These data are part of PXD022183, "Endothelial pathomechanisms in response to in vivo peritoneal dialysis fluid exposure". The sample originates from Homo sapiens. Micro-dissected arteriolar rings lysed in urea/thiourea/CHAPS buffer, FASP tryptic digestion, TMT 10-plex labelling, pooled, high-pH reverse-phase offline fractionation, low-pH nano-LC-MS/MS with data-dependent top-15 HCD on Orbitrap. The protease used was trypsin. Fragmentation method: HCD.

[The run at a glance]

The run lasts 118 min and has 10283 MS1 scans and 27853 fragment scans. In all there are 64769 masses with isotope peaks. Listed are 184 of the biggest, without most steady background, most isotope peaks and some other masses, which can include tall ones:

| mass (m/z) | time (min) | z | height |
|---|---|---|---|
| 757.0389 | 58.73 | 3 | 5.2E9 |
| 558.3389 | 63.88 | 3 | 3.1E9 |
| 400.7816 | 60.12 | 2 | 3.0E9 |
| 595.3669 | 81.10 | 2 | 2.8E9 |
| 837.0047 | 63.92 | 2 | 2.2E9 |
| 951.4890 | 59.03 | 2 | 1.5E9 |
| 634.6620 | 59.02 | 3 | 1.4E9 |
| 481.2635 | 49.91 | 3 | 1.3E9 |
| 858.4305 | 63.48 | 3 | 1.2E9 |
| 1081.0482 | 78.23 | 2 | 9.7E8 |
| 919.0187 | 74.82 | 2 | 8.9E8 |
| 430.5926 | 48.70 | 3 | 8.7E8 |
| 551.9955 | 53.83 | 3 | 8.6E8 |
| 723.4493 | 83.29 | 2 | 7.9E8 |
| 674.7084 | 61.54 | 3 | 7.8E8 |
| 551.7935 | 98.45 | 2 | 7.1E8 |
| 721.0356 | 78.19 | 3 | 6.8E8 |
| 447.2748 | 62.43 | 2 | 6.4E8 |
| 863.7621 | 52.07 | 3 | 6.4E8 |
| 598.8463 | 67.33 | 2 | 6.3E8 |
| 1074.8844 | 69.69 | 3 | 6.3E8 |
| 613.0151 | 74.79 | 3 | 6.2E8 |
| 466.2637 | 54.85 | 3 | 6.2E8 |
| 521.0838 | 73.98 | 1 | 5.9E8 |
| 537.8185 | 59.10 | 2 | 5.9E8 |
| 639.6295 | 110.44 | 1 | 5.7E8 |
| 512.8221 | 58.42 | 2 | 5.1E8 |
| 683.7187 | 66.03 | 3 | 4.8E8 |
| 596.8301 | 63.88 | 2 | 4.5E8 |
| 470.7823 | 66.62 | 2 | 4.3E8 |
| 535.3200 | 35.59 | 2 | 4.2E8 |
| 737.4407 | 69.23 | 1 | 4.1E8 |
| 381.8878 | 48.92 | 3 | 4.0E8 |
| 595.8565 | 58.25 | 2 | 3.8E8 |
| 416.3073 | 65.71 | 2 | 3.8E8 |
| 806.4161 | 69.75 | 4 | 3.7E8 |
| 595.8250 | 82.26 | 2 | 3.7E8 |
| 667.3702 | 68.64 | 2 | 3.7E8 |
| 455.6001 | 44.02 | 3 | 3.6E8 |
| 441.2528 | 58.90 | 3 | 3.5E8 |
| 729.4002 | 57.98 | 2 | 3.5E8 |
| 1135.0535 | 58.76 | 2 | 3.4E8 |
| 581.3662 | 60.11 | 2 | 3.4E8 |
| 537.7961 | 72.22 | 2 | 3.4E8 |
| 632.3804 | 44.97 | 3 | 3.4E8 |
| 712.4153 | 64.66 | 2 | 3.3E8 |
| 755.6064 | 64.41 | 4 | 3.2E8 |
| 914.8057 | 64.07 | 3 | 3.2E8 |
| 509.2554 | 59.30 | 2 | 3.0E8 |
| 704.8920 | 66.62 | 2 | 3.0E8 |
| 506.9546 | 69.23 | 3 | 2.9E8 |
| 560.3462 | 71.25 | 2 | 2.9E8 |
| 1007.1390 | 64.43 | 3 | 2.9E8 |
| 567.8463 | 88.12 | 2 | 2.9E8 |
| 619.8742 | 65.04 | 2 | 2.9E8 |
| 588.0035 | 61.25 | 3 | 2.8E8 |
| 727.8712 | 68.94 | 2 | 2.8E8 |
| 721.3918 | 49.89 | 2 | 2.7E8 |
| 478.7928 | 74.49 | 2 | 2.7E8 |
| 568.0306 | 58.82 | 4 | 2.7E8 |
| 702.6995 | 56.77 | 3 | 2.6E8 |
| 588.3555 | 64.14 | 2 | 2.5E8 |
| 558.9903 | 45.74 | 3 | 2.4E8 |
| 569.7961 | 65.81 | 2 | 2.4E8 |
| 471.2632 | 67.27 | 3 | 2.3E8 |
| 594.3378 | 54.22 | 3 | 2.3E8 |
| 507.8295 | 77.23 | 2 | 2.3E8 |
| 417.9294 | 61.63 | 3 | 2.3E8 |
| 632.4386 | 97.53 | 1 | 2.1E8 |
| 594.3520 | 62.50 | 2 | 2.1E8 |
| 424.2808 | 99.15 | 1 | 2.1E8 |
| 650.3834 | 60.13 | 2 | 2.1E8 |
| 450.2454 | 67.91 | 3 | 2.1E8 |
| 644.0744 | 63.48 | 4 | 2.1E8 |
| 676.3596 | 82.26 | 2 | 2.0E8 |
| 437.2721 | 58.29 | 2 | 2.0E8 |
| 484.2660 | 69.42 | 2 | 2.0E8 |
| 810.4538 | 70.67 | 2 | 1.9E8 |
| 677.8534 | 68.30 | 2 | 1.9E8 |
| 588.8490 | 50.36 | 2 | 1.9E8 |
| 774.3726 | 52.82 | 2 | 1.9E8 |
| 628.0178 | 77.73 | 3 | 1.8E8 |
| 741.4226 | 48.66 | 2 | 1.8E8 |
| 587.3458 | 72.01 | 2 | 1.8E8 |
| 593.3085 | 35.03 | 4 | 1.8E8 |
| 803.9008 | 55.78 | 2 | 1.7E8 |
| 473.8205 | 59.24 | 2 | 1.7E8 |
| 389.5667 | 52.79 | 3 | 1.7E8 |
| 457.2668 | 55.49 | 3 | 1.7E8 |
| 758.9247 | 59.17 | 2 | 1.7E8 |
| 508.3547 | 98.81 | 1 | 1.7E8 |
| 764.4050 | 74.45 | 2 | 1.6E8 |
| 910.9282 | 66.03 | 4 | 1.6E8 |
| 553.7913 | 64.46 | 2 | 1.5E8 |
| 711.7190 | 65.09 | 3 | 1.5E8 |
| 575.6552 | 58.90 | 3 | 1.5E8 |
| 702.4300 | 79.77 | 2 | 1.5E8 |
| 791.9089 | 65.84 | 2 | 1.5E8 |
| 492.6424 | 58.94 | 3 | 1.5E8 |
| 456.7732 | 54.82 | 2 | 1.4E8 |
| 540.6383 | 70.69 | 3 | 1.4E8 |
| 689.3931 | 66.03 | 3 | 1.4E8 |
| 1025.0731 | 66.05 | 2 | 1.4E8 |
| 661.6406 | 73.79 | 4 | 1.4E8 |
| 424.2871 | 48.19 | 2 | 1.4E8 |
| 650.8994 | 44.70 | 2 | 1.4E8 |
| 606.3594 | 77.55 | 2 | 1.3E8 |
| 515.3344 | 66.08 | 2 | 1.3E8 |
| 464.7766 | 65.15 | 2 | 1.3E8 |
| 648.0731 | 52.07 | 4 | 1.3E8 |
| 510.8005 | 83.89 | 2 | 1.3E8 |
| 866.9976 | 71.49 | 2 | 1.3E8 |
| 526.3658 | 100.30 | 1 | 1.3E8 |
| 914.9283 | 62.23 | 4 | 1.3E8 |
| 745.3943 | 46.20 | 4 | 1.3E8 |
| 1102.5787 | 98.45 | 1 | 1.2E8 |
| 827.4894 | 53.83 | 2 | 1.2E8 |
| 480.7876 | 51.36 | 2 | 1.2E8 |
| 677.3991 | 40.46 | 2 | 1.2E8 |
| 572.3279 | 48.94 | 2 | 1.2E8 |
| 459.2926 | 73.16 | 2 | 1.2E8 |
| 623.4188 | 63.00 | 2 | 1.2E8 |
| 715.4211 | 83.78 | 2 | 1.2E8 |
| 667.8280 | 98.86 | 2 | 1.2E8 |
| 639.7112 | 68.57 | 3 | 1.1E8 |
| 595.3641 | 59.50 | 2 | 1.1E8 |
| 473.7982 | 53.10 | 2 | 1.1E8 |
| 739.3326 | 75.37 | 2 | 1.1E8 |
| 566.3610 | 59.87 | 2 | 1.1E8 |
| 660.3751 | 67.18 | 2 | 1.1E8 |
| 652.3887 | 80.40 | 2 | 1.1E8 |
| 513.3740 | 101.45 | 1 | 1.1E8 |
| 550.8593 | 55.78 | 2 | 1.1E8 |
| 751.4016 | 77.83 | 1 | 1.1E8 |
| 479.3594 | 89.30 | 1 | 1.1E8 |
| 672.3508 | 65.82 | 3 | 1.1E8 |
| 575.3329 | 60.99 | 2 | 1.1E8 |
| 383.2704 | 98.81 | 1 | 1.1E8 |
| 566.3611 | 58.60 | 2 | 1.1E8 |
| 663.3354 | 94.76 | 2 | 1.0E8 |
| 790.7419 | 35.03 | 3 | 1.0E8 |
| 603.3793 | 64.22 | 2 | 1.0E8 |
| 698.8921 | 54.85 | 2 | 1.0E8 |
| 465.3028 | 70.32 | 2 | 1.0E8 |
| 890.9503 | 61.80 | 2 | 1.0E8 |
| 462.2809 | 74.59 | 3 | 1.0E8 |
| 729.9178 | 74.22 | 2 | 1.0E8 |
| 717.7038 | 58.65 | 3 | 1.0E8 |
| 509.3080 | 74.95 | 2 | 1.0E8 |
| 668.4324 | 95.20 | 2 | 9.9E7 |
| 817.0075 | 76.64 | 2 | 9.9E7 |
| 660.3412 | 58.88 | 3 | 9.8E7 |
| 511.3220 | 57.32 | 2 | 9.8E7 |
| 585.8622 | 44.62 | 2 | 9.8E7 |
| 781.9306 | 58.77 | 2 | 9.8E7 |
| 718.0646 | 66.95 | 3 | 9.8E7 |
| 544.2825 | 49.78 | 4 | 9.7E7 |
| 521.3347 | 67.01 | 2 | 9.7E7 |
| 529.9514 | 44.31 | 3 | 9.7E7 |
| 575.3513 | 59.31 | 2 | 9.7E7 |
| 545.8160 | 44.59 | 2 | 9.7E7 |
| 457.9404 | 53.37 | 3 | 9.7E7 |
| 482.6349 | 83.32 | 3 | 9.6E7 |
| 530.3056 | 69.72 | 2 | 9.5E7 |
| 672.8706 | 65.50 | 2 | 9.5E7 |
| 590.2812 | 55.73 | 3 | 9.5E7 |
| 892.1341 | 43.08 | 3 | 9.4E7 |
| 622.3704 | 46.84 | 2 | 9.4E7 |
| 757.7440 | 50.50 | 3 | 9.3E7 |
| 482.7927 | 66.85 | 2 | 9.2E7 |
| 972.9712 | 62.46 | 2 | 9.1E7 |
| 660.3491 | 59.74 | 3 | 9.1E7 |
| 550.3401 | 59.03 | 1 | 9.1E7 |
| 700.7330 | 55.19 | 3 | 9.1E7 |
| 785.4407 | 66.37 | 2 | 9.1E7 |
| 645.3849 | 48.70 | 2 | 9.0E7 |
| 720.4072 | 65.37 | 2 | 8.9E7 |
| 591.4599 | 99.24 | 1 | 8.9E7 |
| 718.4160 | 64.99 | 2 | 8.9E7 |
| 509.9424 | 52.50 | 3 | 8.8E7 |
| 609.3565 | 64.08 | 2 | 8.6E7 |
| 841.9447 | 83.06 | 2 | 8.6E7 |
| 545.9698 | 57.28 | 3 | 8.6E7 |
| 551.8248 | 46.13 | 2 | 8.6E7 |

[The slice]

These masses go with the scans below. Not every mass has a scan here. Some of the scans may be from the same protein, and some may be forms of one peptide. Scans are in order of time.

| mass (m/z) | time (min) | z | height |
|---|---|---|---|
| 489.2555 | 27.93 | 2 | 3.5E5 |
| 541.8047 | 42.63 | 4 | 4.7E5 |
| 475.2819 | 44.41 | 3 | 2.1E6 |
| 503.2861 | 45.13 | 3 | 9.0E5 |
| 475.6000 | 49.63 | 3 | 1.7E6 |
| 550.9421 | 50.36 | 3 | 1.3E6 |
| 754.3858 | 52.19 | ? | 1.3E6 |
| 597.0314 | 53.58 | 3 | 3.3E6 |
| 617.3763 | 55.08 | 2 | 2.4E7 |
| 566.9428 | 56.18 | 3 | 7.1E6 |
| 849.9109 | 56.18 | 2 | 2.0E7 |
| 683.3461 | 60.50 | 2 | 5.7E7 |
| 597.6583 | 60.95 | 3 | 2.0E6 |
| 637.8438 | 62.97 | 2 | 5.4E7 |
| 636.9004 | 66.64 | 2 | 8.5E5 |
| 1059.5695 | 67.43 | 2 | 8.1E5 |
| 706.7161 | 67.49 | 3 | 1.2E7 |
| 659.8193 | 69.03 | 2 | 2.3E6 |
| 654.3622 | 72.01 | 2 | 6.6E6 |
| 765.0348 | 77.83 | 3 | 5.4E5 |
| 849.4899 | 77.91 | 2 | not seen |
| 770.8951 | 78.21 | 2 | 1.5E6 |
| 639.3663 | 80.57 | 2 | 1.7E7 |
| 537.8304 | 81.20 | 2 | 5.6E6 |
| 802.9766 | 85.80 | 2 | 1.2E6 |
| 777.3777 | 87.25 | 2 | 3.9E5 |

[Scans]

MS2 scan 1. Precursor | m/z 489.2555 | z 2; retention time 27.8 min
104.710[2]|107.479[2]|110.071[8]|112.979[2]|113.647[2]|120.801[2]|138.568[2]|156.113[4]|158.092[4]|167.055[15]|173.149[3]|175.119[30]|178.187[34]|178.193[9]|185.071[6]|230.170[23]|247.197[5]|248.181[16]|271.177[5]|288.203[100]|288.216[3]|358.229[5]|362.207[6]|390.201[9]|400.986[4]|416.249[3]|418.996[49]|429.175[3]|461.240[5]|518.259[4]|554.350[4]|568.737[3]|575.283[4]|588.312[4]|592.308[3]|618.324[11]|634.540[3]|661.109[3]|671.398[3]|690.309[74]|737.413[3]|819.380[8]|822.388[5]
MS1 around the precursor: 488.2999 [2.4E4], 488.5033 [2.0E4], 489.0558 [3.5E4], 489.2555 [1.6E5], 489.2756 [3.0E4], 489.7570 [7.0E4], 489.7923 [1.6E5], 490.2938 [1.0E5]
Peak labels: y1-NH3 at 158.092; y1 at 175.119; intact tag at 230.170; y2-NH3 at 271.177; y2 at 288.203; a1 at 362.207; b1 at 390.201; b2 at 461.240; b3 at 518.259; b4 at 575.283; y6 at 588.312; b5 at 690.309
Match: [TMT6plex]-C[Carbamidomethyl]AGGDIR
Match probability: 99%
Other possibilities: nothing close

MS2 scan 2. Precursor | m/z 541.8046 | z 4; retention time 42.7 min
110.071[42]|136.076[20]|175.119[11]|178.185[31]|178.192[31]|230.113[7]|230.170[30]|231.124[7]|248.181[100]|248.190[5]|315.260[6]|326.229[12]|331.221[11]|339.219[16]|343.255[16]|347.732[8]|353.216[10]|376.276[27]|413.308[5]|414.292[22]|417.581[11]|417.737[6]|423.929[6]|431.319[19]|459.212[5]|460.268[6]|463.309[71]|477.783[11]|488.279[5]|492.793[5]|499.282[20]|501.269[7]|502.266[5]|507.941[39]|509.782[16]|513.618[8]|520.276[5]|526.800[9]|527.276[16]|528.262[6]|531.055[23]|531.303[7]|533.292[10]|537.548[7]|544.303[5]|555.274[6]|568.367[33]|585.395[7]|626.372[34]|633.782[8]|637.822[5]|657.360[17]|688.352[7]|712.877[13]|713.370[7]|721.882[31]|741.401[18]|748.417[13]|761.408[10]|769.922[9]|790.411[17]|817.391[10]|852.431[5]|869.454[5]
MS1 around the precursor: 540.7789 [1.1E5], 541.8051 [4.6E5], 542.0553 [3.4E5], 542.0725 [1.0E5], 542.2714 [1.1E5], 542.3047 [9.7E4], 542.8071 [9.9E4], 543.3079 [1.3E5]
Peak labels: no assignments
Match: no confident match

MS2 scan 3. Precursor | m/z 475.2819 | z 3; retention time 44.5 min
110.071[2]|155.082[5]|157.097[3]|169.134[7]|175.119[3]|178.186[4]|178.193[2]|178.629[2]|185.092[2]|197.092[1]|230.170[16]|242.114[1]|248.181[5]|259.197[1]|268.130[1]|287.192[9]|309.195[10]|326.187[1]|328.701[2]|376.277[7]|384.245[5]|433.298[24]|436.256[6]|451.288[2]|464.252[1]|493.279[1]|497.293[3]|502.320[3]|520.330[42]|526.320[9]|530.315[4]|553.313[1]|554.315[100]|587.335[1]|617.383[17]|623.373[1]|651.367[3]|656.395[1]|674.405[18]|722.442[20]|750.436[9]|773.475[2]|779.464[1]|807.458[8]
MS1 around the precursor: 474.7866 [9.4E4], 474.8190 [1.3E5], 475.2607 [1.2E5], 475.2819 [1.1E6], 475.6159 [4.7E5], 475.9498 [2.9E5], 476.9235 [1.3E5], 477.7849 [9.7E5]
Peak labels: int(GP) at 155.082; int(VG) at 157.097; int(PS) at 185.092; intact tag at 230.170; int(GPS) at 242.114; a1 at 259.197; int(PP[Oxidation]G) at 268.130; b1 at 287.192; y4^2 at 309.195; y5-H2O^2 at 328.701; y1 at 376.277; b2 at 384.245; y2 at 433.298; int(PP[Oxidation]GPV) at 464.252; b3 at 497.293; y3-H2O at 502.320; y3 at 520.330; a4 at 526.320; b4 at 554.315; y4 at 617.383; a5 at 623.373; b5 at 651.367; y5-H2O at 656.395; y5 at 674.405; a6 at 722.442; b6 at 750.436; y6 at 773.475; a7 at 779.464; b7 at 807.458
Match: [TMT6plex]-GPP[Oxidation]GPVGPSGK[TMT6plex]
Match probability: 75%
Other possibilities: nothing close

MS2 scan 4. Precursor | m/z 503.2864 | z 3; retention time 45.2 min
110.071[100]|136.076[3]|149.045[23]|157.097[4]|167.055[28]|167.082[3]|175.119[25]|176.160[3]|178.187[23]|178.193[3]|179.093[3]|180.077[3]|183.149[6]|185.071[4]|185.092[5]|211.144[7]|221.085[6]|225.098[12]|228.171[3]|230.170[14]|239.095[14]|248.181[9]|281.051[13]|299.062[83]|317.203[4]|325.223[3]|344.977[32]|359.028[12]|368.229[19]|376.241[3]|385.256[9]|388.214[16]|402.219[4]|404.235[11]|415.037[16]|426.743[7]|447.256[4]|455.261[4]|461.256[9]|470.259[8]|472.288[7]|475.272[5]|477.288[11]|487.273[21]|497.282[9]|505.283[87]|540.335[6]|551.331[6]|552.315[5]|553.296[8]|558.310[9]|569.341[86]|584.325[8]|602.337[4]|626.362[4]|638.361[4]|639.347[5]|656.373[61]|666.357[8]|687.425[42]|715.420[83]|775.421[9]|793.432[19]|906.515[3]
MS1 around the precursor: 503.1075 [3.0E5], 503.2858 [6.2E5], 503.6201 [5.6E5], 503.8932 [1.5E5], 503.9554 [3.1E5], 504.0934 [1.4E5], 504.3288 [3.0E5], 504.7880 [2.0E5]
Peak labels: immonium H at 110.071; int(SP-CO) at 157.097; int(SP-H2O) at 167.082; y1 at 175.119; int(PL-CO) at 183.149; int(SP) at 185.092; int(PL) at 211.144; int(HS) at 225.098; intact tag at 230.170; b1 at 317.203; y3-NH3 at 368.229; a2 at 376.241; y3 at 385.256; y7-H2O^2 at 388.214; b2 at 404.235; b6^2 at 426.743; y4-NH3 at 455.261; b7-H2O^2 at 461.256; b7^2 at 470.259; y4 at 472.288; a3 at 477.288; b3-H2O at 487.273; parent-H2O^3 at 497.282; b3 at 505.283; y5-H2O at 551.331; y5-NH3 at 552.315; b9-H2O^2 at 553.296; y5 at 569.341; b4-H2O at 584.325; b4 at 602.337; y6-H2O at 638.361; y6-NH3 at 639.347; y6 at 656.373; a5 at 687.425; b5 at 715.420; y7-H2O at 775.421; y7 at 793.432; y8 at 906.515
Match: [TMT6plex]-SSTPLHSPSPIR
Match probability: 99%
Other possibilities: nothing close

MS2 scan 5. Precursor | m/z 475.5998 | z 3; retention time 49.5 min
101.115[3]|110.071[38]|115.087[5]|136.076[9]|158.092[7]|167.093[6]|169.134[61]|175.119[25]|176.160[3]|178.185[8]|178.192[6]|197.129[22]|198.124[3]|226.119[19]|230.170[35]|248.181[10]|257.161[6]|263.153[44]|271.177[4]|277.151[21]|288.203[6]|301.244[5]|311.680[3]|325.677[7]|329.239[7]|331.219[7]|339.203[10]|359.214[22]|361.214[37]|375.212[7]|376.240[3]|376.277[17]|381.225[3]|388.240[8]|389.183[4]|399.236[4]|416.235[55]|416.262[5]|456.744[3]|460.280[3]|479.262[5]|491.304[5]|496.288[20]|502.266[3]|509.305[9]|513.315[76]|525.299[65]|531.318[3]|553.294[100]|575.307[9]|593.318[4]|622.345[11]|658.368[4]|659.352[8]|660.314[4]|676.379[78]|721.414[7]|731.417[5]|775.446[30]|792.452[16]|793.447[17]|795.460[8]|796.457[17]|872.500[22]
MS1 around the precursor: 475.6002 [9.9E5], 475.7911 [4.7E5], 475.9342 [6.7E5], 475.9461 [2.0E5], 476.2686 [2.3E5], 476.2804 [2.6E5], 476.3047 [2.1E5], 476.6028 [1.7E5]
Peak labels: immonium H at 110.071; immonium Y at 136.076; y1-NH3 at 158.092; int(PV-CO) at 169.134; y1 at 175.119; int(PV) at 197.129; int(PQ-CO) at 198.124; int(PQ) at 226.119; intact tag at 230.170; y4^2 at 257.161; y2-NH3 at 271.177; b3^2 at 277.151; y2 at 288.203; b4^2 at 325.677; a1 at 331.219; int(PQL) at 339.203; b1 at 359.214; b5^2 at 375.212; a2 at 388.240; int(YPQ) at 389.183; y3-NH3 at 399.236; b2 at 416.235; y3 at 416.262; b6^2 at 456.744; y4-NH3 at 496.288; int(YPQL) at 502.266; y4 at 513.315; a3 at 525.299; b3 at 553.294; y5-NH3 at 659.352; y5 at 676.379; y6 at 775.446; y7 at 872.500
Match: [TMT6plex]-EGHPVYPQLR
Match probability: 99%
Other possibilities: nothing close

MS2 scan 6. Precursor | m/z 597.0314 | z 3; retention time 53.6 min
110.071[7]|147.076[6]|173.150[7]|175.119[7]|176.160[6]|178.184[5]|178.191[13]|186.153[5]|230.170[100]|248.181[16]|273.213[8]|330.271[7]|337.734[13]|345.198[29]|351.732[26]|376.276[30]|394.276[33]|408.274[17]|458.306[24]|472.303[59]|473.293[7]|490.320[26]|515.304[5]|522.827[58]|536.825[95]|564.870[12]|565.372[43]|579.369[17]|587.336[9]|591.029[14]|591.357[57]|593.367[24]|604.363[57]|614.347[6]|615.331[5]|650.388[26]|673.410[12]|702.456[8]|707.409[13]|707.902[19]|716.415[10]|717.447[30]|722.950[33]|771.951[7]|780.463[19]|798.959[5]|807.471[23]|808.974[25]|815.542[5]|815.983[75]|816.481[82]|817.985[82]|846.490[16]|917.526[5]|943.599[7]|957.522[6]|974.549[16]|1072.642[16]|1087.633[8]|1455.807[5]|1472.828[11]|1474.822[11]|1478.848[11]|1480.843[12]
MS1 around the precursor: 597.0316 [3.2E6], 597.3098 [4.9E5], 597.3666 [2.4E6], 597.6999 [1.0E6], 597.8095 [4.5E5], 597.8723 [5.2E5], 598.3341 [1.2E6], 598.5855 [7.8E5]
Peak labels: intact tag at 230.170; b1 at 345.198; b2^2 at 351.732; y1 at 376.276; b3^2 at 408.274; b4^2 at 472.303; y2-NH3 at 473.293; y2 at 490.320; b5^2 at 536.825; y3-NH3 at 587.336; parent-H2O^3 at 591.029; parent-NH3^3 at 591.357; b6^2 at 593.367; y3 at 604.363; b7^2 at 650.388; b2 at 702.456; b8^2 at 707.409; y4 at 717.447; y8^2 at 722.950; b3 at 815.542; y5 at 846.490; b4 at 943.599; y6-NH3 at 957.522; y6 at 974.549; b5 at 1072.642; y7 at 1087.633
Match: [TMT6plex]-DK[TMT6plex]IQEINNK[TMT6plex]
Match probability: 99%
Other possibilities: nothing close

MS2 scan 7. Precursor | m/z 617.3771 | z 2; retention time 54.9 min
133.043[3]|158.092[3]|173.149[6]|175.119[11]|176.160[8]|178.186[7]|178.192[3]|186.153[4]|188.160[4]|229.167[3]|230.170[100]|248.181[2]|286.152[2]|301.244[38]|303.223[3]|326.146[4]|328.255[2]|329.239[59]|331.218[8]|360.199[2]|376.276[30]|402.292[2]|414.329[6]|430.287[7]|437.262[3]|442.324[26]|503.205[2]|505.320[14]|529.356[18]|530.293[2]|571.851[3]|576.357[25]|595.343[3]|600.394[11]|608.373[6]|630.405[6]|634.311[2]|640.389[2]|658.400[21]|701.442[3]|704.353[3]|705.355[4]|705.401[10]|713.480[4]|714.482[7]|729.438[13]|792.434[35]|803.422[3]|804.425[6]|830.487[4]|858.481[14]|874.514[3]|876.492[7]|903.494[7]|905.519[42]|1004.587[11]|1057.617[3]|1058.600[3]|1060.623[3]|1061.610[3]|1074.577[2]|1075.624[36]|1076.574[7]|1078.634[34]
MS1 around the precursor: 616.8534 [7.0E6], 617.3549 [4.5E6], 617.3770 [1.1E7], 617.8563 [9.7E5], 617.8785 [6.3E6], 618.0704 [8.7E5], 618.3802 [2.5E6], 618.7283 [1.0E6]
Peak labels: intact tag at 230.170; a1 at 301.244; b1 at 329.239; y1 at 376.276; a2 at 414.329; b2 at 442.324; y2 at 505.320; b3 at 529.356; y3 at 576.357; parent-H2O^2 at 608.373; a4 at 630.405; b4-H2O at 640.389; b4 at 658.400; a5 at 701.442; y4 at 705.401; b5 at 729.438; y5 at 792.434; a6 at 830.487; b6 at 858.481; y6 at 905.519
Match: [TMT6plex]-VISEAEK[TMT6plex]
Match probability: 99%
Other possibilities: nothing close
Apparently also in the isolation window: [TMT6plex]-TVVALC[Carbamidomethyl]GQR (2+), giving y1 at 175.119; y3 at 360.199; b2 at 430.287; b4 at 600.394; y6 at 704.353; b5 at 713.480; y7 at 803.422

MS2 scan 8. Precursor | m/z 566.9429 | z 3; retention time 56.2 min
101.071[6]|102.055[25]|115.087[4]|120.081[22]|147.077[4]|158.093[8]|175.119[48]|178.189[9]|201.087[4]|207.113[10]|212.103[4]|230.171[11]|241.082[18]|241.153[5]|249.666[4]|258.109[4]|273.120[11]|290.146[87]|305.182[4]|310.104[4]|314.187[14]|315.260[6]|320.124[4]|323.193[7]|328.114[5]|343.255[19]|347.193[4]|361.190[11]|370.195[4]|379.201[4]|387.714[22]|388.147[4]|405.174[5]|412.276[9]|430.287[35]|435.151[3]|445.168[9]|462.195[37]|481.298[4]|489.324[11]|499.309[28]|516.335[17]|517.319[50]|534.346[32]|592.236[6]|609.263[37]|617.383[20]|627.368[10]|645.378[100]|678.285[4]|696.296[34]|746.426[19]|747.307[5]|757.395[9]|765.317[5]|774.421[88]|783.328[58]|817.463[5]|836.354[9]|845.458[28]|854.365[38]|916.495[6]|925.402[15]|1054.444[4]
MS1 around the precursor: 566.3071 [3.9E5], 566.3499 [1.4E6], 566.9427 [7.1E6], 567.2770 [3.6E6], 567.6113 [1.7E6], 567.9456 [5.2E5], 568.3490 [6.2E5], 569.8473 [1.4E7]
Peak labels: immonium Q at 101.071; immonium E at 102.055; immonium F at 120.081; y1-NH3 at 158.093; y1 at 175.119; int(EA) at 201.087; intact tag at 230.171; int(QE) at 258.109; y2-NH3 at 273.120; y2 at 290.146; a1 at 315.260; int(FGD) at 320.124; b1 at 343.255; y3-NH3 at 388.147; y3 at 405.174; b2-H2O at 412.276; b2 at 430.287; int(FGDD) at 435.151; y4-NH3 at 445.168; y4 at 462.195; a3 at 489.324; b3-H2O at 499.309; b3 at 517.319; y5-NH3 at 592.236; y5 at 609.263; a4 at 617.383; b4-H2O at 627.368; b4 at 645.378; y6-H2O at 678.285; y6 at 696.296; a5 at 746.426; b5-NH3 at 757.395; y7-H2O at 765.317; b5 at 774.421; y7 at 783.328; a6 at 817.463; y8-H2O at 836.354; b6 at 845.458; y8 at 854.365; b7 at 916.495; y9 at 925.402; y10 at 1054.444
Match: [TMT6plex]-LSSQEAASSFGDDR
Match probability: 99%
Other possibilities: nothing close

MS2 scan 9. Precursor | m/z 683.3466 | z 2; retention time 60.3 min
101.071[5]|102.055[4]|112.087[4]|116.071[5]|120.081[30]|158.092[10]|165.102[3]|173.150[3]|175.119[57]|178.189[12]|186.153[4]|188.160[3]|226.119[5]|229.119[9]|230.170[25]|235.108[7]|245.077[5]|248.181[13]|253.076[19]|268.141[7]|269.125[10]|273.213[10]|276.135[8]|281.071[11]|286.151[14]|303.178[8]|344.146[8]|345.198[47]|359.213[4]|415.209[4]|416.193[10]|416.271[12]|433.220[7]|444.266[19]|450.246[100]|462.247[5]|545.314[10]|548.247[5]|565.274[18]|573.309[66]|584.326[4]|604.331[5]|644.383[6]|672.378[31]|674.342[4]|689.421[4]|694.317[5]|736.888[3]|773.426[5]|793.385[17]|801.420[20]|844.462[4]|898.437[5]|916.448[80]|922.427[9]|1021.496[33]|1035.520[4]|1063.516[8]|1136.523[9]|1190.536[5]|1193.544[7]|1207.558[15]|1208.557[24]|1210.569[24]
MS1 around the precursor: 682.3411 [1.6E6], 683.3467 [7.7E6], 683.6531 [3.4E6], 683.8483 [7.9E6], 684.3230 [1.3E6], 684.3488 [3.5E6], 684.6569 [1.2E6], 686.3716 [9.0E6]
Peak labels: immonium Q at 101.071; immonium E at 102.055; immonium R-NH3 at 112.087; immonium F at 120.081; y1-NH3 at 158.092; y1 at 175.119; int(VE) at 229.119; intact tag at 230.170; int(ED) at 245.077; int(FQ) at 276.135; y2-NH3 at 286.151; y2 at 303.178; int(VED) at 344.146; b1 at 345.198; a2 at 416.271; y3-NH3 at 433.220; b2 at 444.266; y3 at 450.246; a3 at 545.314; y4-NH3 at 548.247; y4 at 565.274; b3 at 573.309; a4 at 644.383; b4 at 672.378; parent-H2O^2 at 674.342; y5 at 694.317; a5 at 773.426; y6 at 793.385; b5 at 801.420; b6-H2O at 898.437; b6 at 916.448; y7 at 922.427; y8 at 1021.496; a7 at 1035.520; b7 at 1063.516
Match: [TMT6plex]-DVEVEDFQR
Match probability: 99%
Other possibilities: nothing close

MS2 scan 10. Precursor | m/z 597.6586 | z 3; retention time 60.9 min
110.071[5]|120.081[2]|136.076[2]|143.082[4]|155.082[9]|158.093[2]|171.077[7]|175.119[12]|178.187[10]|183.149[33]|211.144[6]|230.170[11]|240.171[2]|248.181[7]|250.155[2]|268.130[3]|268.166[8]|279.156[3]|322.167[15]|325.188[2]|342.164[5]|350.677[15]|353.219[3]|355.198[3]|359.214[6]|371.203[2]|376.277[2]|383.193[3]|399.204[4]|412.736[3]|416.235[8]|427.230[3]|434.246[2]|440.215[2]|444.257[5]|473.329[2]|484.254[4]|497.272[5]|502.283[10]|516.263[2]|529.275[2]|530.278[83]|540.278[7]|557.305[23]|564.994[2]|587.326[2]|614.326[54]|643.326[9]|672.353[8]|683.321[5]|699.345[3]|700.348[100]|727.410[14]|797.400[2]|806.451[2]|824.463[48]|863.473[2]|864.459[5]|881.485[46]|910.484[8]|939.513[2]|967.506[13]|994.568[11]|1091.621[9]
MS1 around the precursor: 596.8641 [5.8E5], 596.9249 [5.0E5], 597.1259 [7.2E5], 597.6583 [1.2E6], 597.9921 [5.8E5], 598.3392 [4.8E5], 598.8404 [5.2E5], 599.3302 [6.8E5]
Peak labels: int(P[Oxidation]G-CO) at 143.082; int(GP) at 155.082; y1-NH3 at 158.093; int(P[Oxidation]G) at 171.077; y1 at 175.119; int(PL-CO) at 183.149; int(PL) at 211.144; intact tag at 230.170; int(P[Oxidation]GP) at 268.130; int(GPL) at 268.166; y5^2 at 279.156; int(GPLG) at 325.188; b1 at 359.214; int(P[Oxidation]P[Oxidation]GV) at 383.193; y8^2 at 412.736; b2 at 416.235; y4-NH3 at 427.230; y4 at 444.257; a3 at 502.283; b3 at 530.278; y5-NH3 at 540.278; y5 at 557.305; y6 at 614.326; b4 at 643.326; a5 at 672.353; b5-NH3 at 683.321; b5 at 700.348; y7 at 727.410; b6 at 797.400; y8 at 824.463; y9-NH3 at 864.459; y9 at 881.485; b7 at 910.484; a8 at 939.513; b8 at 967.506; y10 at 994.568; y11 at 1091.621
Match: [TMT6plex]-EGNP[Oxidation]GPLGPIGP[Oxidation]P[Oxidation]GVR
Match probability: 75%
Other possibilities: nothing close

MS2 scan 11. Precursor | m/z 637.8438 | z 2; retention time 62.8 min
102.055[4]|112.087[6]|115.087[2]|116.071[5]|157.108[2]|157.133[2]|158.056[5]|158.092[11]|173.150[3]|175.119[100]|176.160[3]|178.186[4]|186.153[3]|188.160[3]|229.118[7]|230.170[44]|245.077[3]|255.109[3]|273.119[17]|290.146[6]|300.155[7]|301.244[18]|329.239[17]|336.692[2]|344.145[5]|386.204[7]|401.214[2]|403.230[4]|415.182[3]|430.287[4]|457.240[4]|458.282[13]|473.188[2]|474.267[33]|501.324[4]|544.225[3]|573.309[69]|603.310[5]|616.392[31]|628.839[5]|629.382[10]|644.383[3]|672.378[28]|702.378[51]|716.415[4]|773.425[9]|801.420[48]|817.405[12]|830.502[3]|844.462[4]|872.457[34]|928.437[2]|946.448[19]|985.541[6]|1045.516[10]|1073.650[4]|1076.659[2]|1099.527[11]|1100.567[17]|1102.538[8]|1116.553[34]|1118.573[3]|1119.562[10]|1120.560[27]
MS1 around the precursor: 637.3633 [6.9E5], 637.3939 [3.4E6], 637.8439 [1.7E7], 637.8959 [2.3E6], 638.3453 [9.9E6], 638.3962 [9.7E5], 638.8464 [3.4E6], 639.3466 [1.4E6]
Peak labels: immonium E at 102.055; immonium R-NH3 at 112.087; y1-H2O at 157.108; y1-NH3 at 158.092; y1 at 175.119; int(VE) at 229.118; intact tag at 230.170; int(ED) at 245.077; y2-NH3 at 273.119; y2 at 290.146; int(VEA) at 300.155; a1 at 301.244; b1 at 329.239; int(EDV) at 344.145; y3-NH3 at 386.204; y3 at 403.230; int(DVEA) at 415.182; a2 at 430.287; y4-NH3 at 457.240; b2 at 458.282; int(EDVE) at 473.188; y4 at 474.267; b3 at 573.309; y5 at 603.310; parent-H2O^2 at 628.839; a4 at 644.383; b4 at 672.378; y6 at 702.378; a5 at 773.425; b5 at 801.420; y7 at 817.405; a6 at 844.462; b6 at 872.457; y8-H2O at 928.437; y8 at 946.448; b7 at 985.541; b8 at 1100.567
Match: [TMT6plex]-VEDVEALDR
Match probability: 99%
Other possibilities: nothing close

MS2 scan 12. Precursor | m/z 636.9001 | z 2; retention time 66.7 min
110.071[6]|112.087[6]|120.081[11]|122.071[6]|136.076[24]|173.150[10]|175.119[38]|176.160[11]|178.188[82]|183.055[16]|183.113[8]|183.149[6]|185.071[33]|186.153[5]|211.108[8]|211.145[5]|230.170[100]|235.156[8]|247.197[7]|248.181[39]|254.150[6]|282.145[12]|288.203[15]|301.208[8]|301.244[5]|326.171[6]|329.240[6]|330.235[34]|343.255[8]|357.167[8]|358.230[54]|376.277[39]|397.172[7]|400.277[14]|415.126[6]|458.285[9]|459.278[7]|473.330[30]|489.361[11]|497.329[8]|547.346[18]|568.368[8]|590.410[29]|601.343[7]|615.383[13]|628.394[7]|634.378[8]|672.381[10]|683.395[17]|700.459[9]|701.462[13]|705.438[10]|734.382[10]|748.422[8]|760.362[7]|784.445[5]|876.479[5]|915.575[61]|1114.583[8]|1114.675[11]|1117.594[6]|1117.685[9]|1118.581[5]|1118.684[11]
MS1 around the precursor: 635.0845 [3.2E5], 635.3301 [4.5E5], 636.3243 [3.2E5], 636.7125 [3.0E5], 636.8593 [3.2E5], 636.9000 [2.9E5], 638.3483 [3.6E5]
Peak labels: intact tag at 230.170; int(PLD) at 326.171; a1 at 330.235; b1 at 358.230; y1 at 376.277; y2 at 489.361; b3 at 568.368; y3 at 590.410; parent-NH3^2 at 628.394; b4 at 683.395; y4 at 705.438; b5 at 784.445; y6 at 915.575
Match: [TMT6plex]-QPLDTLK[TMT6plex]
Match probability: 90%
Other possibilities: [TMT6plex]-QPLDTIK[TMT6plex] 5%
The I/L forms fit the peaks equally well.

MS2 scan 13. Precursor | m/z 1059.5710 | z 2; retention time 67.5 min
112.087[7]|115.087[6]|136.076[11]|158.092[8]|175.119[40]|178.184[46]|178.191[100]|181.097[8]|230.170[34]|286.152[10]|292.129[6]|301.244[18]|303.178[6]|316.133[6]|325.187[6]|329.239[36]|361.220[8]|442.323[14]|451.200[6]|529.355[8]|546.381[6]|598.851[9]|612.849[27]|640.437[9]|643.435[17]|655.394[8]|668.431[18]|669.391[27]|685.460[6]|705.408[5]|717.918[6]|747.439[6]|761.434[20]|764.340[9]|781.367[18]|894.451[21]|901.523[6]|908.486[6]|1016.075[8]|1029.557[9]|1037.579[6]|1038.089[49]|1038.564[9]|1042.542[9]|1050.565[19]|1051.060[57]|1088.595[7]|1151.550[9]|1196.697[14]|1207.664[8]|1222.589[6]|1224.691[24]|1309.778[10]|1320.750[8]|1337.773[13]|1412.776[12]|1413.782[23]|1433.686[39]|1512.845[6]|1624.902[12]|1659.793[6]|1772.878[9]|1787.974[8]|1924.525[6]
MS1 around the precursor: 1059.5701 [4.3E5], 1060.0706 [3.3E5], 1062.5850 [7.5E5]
Peak labels: immonium R-NH3 at 112.087; immonium Y at 136.076; y1-NH3 at 158.092; y1 at 175.119; intact tag at 230.170; y2-NH3 at 286.152; int(YQ) at 292.129; a1 at 301.244; y2 at 303.178; int(PSM) at 316.133; b1 at 329.239; b2 at 442.323; b3 at 529.355; b9^2 at 612.849; b4-NH3 at 668.431; b10^2 at 669.391; b4 at 685.460; b11^2 at 717.918; b12^2 at 761.434; y6-NH3 at 764.340; y6 at 781.367; y7 at 894.451; b14^2 at 908.486; parent-H2O^2 at 1050.565; parent-NH3^2 at 1051.060; y9 at 1151.550; a9 at 1196.697; b9-NH3 at 1207.664; y10 at 1222.589; b9 at 1224.691; a10 at 1309.778; b10-NH3 at 1320.750; b10 at 1337.773; y12 at 1433.686; y14-NH3 at 1659.793; y15-NH3 at 1772.878
Match: [TMT6plex]-VLSRPNAQELPSMYQR
Match probability: 99%
Other possibilities: nothing close

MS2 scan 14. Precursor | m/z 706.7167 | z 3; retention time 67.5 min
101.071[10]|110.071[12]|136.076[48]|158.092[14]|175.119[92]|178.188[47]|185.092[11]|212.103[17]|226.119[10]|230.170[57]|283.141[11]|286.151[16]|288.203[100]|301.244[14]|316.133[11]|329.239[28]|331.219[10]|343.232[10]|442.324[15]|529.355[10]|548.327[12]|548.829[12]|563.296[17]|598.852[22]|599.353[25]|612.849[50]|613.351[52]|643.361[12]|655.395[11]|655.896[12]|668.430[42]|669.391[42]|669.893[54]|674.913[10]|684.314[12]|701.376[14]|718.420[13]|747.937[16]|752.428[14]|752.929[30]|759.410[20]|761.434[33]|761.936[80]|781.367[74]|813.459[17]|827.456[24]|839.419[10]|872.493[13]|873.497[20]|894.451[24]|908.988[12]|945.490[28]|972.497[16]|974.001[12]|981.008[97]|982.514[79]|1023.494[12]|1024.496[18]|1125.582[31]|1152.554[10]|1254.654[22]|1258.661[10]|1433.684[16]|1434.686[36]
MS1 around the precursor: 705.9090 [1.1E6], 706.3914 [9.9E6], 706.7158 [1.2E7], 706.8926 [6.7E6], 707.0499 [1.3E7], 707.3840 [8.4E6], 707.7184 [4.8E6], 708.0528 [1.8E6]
The same neutral mass as scan 13, in a different charge state and at about the same time. The peaks in common include scan 13's b3, b9^2, b10^2, b12^2, y1, y6, y7 and y12.
Peak labels: immonium Q at 101.071; immonium Y at 136.076; y1-NH3 at 158.092; y1 at 175.119; intact tag at 230.170; int(PNA) at 283.141; y2-NH3 at 286.151; a1 at 301.244; int(PSM) at 316.133; b1 at 329.239; b4^2 at 343.232; b2 at 442.324; b3 at 529.355; b8^2 at 548.327; b8^2 isotope at 548.829; b9^2 at 612.849; b9^2 isotope at 613.351; b4-NH3 at 668.430; b10^2 at 669.391; b10^2 isotope at 669.893; y5 at 684.314; b12-H2O^2 at 752.428; b12^2 at 761.434; y6 at 781.367; y7 at 894.451; y8 at 1023.494; y12 at 1433.684
Match: [TMT6plex]-VLSRPNAQELPSMYQR
Match probability: 99%
Other possibilities: nothing close

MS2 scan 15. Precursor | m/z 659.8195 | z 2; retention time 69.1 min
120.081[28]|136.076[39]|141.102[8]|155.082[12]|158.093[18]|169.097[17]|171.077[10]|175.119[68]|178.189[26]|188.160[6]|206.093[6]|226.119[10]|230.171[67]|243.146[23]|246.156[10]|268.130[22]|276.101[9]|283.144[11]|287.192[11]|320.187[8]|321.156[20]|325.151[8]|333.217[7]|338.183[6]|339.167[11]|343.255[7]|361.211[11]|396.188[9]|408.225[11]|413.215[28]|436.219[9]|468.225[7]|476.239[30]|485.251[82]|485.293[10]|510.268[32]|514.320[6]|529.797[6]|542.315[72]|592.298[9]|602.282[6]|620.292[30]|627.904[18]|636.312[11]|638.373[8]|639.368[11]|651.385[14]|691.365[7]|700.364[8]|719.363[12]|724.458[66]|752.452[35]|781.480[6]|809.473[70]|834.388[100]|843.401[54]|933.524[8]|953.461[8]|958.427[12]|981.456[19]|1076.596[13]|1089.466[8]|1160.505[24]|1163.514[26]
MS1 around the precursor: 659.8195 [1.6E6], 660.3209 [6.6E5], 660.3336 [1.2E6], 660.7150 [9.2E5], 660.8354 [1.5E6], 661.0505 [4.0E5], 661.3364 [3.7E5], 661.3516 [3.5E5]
Peak labels: immonium F at 120.081; immonium Y at 136.076; y1-NH3 at 158.093; y1 at 175.119; intact tag at 230.171; y2-NH3 at 321.156; a1 at 333.217; y2 at 338.183; b1 at 361.211; y3-NH3 at 468.225; b2 at 476.239; y3 at 485.251; a4 at 592.298; b4-H2O at 602.282; b4 at 620.292; a5 at 691.365; b5 at 719.363; b6 at 834.388; y7 at 843.401; a7 at 953.461; y8 at 958.427; b7 at 981.456
Match: [TMT6plex]-MDGSVDFYR
Match probability: 99%
Other possibilities: nothing close

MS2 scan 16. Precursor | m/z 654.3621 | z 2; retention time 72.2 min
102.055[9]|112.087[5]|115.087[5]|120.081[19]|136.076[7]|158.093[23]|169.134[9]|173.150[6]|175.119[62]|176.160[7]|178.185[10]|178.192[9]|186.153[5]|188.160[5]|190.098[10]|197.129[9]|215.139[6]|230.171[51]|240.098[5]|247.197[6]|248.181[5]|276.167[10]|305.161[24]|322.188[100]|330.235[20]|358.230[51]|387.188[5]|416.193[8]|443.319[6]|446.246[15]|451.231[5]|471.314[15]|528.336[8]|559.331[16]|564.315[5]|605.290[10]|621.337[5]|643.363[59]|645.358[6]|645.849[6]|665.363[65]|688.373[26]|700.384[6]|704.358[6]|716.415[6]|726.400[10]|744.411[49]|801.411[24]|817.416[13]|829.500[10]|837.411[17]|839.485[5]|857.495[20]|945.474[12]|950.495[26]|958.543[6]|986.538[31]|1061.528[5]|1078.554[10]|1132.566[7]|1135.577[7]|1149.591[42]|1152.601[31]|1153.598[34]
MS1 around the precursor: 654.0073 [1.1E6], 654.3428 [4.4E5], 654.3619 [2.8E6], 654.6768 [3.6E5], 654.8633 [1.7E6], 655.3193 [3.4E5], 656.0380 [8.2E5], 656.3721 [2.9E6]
Peak labels: immonium E at 102.055; immonium R-NH3 at 112.087; immonium F at 120.081; y1-NH3 at 158.093; y1 at 175.119; int(TI-H2O) at 197.129; int(TI) at 215.139; intact tag at 230.171; y2-NH3 at 305.161; y2 at 322.188; a1 at 330.235; b1 at 358.230; int(IGDT) at 387.188; a2 at 443.319; y3 at 451.231; b2 at 471.314; b3 at 528.336; y4 at 564.315; b4 at 643.363; parent-H2O^2 at 645.358; parent-NH3^2 at 645.849; y5 at 665.363; a5 at 716.415; b5-H2O at 726.400; b5 at 744.411; a6 at 829.500; y7 at 837.411; b6-H2O at 839.485; b6 at 857.495; y8 at 950.495; a7 at 958.543; b7 at 986.538
Match: [TMT6plex]-QIGDTIEFR
Match probability: 99%
Other possibilities: nothing close

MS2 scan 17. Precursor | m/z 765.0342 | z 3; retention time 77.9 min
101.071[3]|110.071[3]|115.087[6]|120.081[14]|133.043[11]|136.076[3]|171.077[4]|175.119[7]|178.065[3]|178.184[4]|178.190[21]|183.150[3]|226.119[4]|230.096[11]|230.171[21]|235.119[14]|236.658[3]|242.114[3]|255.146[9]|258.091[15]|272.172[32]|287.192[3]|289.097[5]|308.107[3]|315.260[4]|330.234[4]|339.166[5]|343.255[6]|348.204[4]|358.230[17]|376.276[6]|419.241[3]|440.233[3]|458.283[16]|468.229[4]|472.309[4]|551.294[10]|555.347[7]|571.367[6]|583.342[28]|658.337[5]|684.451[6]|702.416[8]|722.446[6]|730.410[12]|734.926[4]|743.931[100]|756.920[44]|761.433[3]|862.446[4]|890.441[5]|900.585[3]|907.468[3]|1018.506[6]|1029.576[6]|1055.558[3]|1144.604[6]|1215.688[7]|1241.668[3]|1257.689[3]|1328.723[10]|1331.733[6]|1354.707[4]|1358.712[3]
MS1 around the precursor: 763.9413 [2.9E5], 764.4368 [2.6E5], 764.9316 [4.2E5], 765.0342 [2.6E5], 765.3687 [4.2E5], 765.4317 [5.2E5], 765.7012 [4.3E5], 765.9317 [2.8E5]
Peak labels: immonium Q at 101.071; immonium H at 110.071; immonium F at 120.081; immonium C(cam) at 133.043; intact tag at 230.171; b1 at 287.192; a2 at 330.234; b2 at 358.230; y5 at 551.294; a4 at 555.347; b4 at 583.342; a5 at 702.416; b5 at 730.410; y7 at 761.433; a6 at 862.446; b6 at 890.441; b7 at 1018.506
Match: [TMT6plex]-GAPQFC[Carbamidomethyl]QPC[Carbamidomethyl]PC[Carbamidomethyl]PLPHLAN
Match probability: 85%
Other possibilities: nothing close

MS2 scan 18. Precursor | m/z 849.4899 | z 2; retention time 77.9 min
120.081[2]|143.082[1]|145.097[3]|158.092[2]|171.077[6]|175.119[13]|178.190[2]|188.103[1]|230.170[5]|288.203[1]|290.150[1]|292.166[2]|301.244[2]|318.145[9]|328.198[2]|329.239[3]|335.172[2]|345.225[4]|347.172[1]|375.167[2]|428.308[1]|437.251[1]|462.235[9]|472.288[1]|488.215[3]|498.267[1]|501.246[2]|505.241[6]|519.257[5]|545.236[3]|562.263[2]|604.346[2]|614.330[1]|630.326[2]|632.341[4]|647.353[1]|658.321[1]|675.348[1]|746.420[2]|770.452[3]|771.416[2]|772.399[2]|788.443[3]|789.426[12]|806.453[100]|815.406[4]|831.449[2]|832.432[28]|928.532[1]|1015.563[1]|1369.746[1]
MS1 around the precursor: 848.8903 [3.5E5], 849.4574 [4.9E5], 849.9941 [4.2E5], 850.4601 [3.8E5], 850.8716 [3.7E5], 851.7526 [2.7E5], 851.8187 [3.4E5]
Peak labels: y1-NH3 at 158.092; y1 at 175.119; intact tag at 230.170; a1 at 301.244; y3-NH3 at 328.198; b1 at 329.239; y3 at 345.225; b2 at 428.308; y7 at 770.452; b7 at 928.532; b8 at 1015.563; y13 at 1369.746
Match: [TMT6plex]-VVQGSLDSLPQAVR
Match probability: 90%
Other possibilities: nothing close

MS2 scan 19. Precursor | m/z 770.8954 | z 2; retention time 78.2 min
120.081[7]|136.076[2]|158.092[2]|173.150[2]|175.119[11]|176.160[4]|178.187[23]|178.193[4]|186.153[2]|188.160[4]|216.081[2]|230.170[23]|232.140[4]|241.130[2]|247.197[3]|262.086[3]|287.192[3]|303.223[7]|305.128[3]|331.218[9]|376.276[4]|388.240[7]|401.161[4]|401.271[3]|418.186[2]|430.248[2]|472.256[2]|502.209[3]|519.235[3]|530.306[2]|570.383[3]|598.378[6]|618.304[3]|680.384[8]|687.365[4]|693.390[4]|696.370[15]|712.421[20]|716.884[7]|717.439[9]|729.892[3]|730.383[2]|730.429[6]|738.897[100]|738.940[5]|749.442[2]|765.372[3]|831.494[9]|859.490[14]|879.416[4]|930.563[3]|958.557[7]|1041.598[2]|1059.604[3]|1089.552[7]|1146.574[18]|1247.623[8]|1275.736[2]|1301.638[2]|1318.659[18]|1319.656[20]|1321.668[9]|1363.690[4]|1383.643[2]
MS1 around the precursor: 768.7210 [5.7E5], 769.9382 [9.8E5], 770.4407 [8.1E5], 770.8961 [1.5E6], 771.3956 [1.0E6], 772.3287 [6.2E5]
Peak labels: immonium F at 120.081; y1-NH3 at 158.092; y1 at 175.119; intact tag at 230.170; a1 at 303.223; y2-NH3 at 305.128; b1 at 331.218; b2 at 388.240; y3-CH4SO at 418.186; int(PLNF) at 472.256; y4-CH4SO at 519.235; a4 at 570.383; b4 at 598.378; y5-CH4SO at 618.304; b5 at 712.421; parent-CH4SO^2 at 738.897; y6-CH4SO at 765.372; a6 at 831.494; b6 at 859.490; y7-CH4SO at 879.416; a7 at 930.563; b7 at 958.557; b8-H2O at 1041.598; b8 at 1059.604; y9-CH4SO at 1089.552; y10-CH4SO at 1146.574
Match: [TMT6plex]-TGPLNFVTC[Carbamidomethyl]M[Oxidation]R
Match probability: 99%
Other possibilities: nothing close

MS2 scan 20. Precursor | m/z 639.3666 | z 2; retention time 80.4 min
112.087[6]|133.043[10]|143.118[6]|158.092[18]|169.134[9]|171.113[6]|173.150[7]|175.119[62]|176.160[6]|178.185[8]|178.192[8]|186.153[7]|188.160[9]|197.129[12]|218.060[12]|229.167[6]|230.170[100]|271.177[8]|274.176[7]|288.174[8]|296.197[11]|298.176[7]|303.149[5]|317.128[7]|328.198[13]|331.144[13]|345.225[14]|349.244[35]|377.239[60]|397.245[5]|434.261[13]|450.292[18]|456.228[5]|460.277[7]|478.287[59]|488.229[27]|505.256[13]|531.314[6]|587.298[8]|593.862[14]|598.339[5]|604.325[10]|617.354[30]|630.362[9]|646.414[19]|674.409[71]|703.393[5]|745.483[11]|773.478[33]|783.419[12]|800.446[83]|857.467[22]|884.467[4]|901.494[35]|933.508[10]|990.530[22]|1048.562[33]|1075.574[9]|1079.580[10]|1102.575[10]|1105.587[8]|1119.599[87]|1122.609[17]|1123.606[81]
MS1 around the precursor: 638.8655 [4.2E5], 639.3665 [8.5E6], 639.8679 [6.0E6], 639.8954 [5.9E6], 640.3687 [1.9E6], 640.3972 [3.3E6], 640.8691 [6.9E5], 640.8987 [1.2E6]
Peak labels: immonium R-NH3 at 112.087; immonium C(cam) at 133.043; int(GL-CO) at 143.118; y1-NH3 at 158.092; int(PV-CO) at 169.134; int(GL) at 171.113; y1 at 175.119; int(PV) at 197.129; int(C[Carbamidomethyl]G) at 218.060; intact tag at 230.170; y2-NH3 at 271.177; int(PVV) at 296.197; int(TPV) at 298.176; int(VC[Carbamidomethyl]G) at 317.128; y3-NH3 at 328.198; int(C[Carbamidomethyl]GL) at 331.144; y3 at 345.225; a1 at 349.244; b1 at 377.239; int(TPVV) at 397.245; a2 at 450.292; int(PVVC[Carbamidomethyl]) at 456.228; b2-H2O at 460.277; b2 at 478.287; y4-NH3 at 488.229; y4 at 505.256; y5-NH3 at 587.298; y5 at 604.325; parent-H2O^2 at 630.362; a4 at 646.414; b4 at 674.409; y6 at 703.393; a5 at 745.483; b5 at 773.478; y7-NH3 at 783.419; y7 at 800.446; y8-NH3 at 884.467; y8 at 901.494; b6 at 933.508; b7 at 990.530
Match: [TMT6plex]-FTPVVC[Carbamidomethyl]GLR
Match probability: 99%
Other possibilities: nothing close

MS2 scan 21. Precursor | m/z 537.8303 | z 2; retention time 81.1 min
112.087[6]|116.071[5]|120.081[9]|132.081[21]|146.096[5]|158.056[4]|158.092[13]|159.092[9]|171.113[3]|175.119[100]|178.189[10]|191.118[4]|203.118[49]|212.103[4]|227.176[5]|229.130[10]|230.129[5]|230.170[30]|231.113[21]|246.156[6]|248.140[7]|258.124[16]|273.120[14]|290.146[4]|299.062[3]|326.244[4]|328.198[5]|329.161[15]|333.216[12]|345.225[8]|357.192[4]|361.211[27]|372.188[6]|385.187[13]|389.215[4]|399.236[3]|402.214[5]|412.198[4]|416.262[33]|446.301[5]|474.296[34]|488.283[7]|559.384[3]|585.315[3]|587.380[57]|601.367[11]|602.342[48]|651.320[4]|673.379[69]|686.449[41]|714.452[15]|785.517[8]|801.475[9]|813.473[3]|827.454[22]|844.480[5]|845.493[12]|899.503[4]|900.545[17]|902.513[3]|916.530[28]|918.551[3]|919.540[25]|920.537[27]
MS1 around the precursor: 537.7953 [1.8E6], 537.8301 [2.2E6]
Peak labels: immonium R-NH3 at 112.087; y1-NH3 at 158.092; y1 at 175.119; intact tag at 230.170; y2-NH3 at 273.120; y2 at 290.146; int(ILV) at 326.244; a1 at 333.216; b1 at 361.211; y3-NH3 at 372.188; y3 at 389.215; a2 at 446.301; b2 at 474.296; y4 at 488.283; a3 at 559.384; b3 at 587.380; y5 at 601.367; b4 at 686.449; y6 at 714.452; b5 at 785.517; b6 at 900.545
Match: [TMT6plex]-MILVVDR
Match probability: 99%
Other possibilities: nothing close

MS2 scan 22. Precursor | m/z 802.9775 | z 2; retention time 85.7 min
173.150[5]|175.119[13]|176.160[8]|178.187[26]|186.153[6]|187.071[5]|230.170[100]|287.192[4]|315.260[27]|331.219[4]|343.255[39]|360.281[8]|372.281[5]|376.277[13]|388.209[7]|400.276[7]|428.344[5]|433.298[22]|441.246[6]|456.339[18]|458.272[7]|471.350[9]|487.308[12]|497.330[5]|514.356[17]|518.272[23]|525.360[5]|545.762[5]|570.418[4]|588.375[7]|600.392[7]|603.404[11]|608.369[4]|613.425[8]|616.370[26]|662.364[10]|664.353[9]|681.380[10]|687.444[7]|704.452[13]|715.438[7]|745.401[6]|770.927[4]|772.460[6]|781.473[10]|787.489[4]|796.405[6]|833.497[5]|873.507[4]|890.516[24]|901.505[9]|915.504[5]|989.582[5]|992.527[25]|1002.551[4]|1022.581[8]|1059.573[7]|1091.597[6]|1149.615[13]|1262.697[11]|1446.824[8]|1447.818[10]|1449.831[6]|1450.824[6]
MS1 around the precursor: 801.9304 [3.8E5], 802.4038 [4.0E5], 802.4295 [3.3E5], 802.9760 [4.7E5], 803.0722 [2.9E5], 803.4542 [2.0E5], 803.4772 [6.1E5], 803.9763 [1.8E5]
Peak labels: intact tag at 230.170; a1 at 315.260; b1 at 343.255; y1 at 376.277; a2 at 428.344; y2 at 433.298; b2 at 456.339; a3 at 588.375; y4 at 603.404; b3 at 616.370; a4 at 687.444; y5 at 704.452; b4 at 715.438; b5 at 772.460; y6 at 833.497; a6 at 873.507; y7 at 890.516; b6 at 901.505; y8 at 989.582; b7 at 1002.551; b8 at 1059.573; y9 at 1149.615; y10 at 1262.697
Match: [TMT6plex]-ILC[Carbamidomethyl]VGETGLGK[TMT6plex]
Match probability: 95%
Other possibilities: [TMT6plex]-ILC[Carbamidomethyl]VGETGIGK[TMT6plex] 5%
The I/L forms fit the peaks equally well.

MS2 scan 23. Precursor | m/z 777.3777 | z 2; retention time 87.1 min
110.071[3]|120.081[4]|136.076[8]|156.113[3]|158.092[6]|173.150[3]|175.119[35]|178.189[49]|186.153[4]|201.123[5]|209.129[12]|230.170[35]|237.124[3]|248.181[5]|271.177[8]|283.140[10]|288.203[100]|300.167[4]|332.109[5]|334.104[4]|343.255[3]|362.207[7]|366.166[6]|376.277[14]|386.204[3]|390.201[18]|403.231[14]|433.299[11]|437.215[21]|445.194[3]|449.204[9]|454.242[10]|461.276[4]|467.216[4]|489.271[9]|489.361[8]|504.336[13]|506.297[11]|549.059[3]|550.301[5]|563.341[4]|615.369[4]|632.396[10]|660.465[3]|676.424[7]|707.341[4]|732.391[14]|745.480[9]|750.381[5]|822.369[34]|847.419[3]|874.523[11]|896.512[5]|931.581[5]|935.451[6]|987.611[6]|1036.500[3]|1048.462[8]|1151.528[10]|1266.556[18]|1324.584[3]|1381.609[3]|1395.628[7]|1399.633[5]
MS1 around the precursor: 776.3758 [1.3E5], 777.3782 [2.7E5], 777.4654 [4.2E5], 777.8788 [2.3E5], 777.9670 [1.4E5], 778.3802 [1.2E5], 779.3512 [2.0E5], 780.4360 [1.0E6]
Peak labels: y1-NH3 at 158.092; y1 at 175.119; intact tag at 230.170; y2-NH3 at 271.177; y2 at 288.203; int(TDD) at 332.109; int(W[Dioxidation]D) at 334.104; a1 at 362.207; y3-NH3 at 386.204; b1 at 390.201; y3 at 403.231; int(DLTD) at 445.194; a2 at 461.276; b2 at 489.271; b3 at 707.341; y6 at 732.391; b4 at 822.369; y7 at 847.419; b5 at 935.451; b6 at 1036.500; y8-NH3 at 1048.462; b7 at 1151.528; b8 at 1266.556
Match: [TMT6plex]-C[Carbamidomethyl]VW[Dioxidation]DLTDDLR
Match probability: 90%
Other possibilities: nothing close

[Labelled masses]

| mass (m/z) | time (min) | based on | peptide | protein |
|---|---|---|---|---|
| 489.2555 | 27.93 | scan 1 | [TMT6plex]-C[Carbamidomethyl]AGGDIR | HIBCH (or a close relative) |
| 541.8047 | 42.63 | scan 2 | no label | - |
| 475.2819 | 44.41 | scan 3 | [TMT6plex]-GPP[Oxidation]GPVGPSGK[TMT6plex] (uncertain) | COL5A2 (or a close relative), if the peptide is right |
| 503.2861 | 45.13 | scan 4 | [TMT6plex]-SSTPLHSPSPIR | BAG3 |
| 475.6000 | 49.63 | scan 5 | [TMT6plex]-EGHPVYPQLR | BAG3 |
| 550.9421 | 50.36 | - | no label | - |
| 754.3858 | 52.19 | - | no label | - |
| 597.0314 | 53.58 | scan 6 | [TMT6plex]-DK[TMT6plex]IQEINNK[TMT6plex] | LAMA4 |
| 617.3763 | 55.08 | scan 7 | [TMT6plex]-VISEAEK[TMT6plex] | HIBCH |
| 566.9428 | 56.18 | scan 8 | [TMT6plex]-LSSQEAASSFGDDR | PCCA |
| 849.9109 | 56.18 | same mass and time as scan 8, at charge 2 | [TMT6plex]-LSSQEAASSFGDDR | PCCA |
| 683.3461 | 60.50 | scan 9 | [TMT6plex]-DVEVEDFQR | LAMA4 |
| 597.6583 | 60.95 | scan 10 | [TMT6plex]-EGNP[Oxidation]GPLGPIGP[Oxidation]P[Oxidation]GVR (uncertain) | COL5A2, if the peptide is right |
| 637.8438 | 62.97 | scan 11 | [TMT6plex]-VEDVEALDR | PYGB |
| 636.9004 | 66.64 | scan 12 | [TMT6plex]-QPLDTLK[TMT6plex] | MTARC2 (or a close relative) |
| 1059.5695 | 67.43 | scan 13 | [TMT6plex]-VLSRPNAQELPSMYQR | PHB2 |
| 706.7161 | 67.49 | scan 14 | [TMT6plex]-VLSRPNAQELPSMYQR | PHB2 |
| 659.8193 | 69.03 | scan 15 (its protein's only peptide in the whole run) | [TMT6plex]-MDGSVDFYR | FCN1 (rests on one peptide) |
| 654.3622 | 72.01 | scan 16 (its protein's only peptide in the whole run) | [TMT6plex]-QIGDTIEFR | CYB5R3 (rests on one peptide) |
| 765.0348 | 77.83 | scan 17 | [TMT6plex]-GAPQFC[Carbamidomethyl]QPC[Carbamidomethyl]PC[Carbamidomethyl]PLPHLAN | LAMA4 |
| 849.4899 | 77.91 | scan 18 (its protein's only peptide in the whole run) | [TMT6plex]-VVQGSLDSLPQAVR | PCK1 (rests on one peptide) |
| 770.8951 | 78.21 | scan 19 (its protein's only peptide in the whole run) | [TMT6plex]-TGPLNFVTC[Carbamidomethyl]M[Oxidation]R | C11orf54 (rests on one peptide) |
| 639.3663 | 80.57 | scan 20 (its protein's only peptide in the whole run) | [TMT6plex]-FTPVVC[Carbamidomethyl]GLR | LTBP4 (rests on one peptide) |
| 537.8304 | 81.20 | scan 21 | [TMT6plex]-MILVVDR | LAMA4 |
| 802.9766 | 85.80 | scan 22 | [TMT6plex]-ILC[Carbamidomethyl]VGETGLGK[TMT6plex] | SEPTIN11 (or a close relative) |
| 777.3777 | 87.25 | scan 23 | [TMT6plex]-C[Carbamidomethyl]VW[Dioxidation]DLTDDLR | LAMA4 |

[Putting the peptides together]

- Scans 1 and 7: 2 peptides of 3-hydroxyisobutyryl-CoA hydrolase, mitochondrial (HIBCH, Q6NVY1). These scans cover residues 95-108 of its 386 residues. 1 of the peptides could also come from a close relative.
- Scans 4 and 5: 2 peptides of BAG family molecular chaperone regulator 3 (BAG3, O95817). These scans cover residues 81-90 and 283-294 of its 575 residues.
- Scans 6, 9, 17, 21 and 23: 5 peptides of Laminin subunit alpha-4 (LAMA4, Q16363). These scans cover residues 124-141, 276-285, 393-401, 1149-1155 and 1382-1390 of its 1823 residues.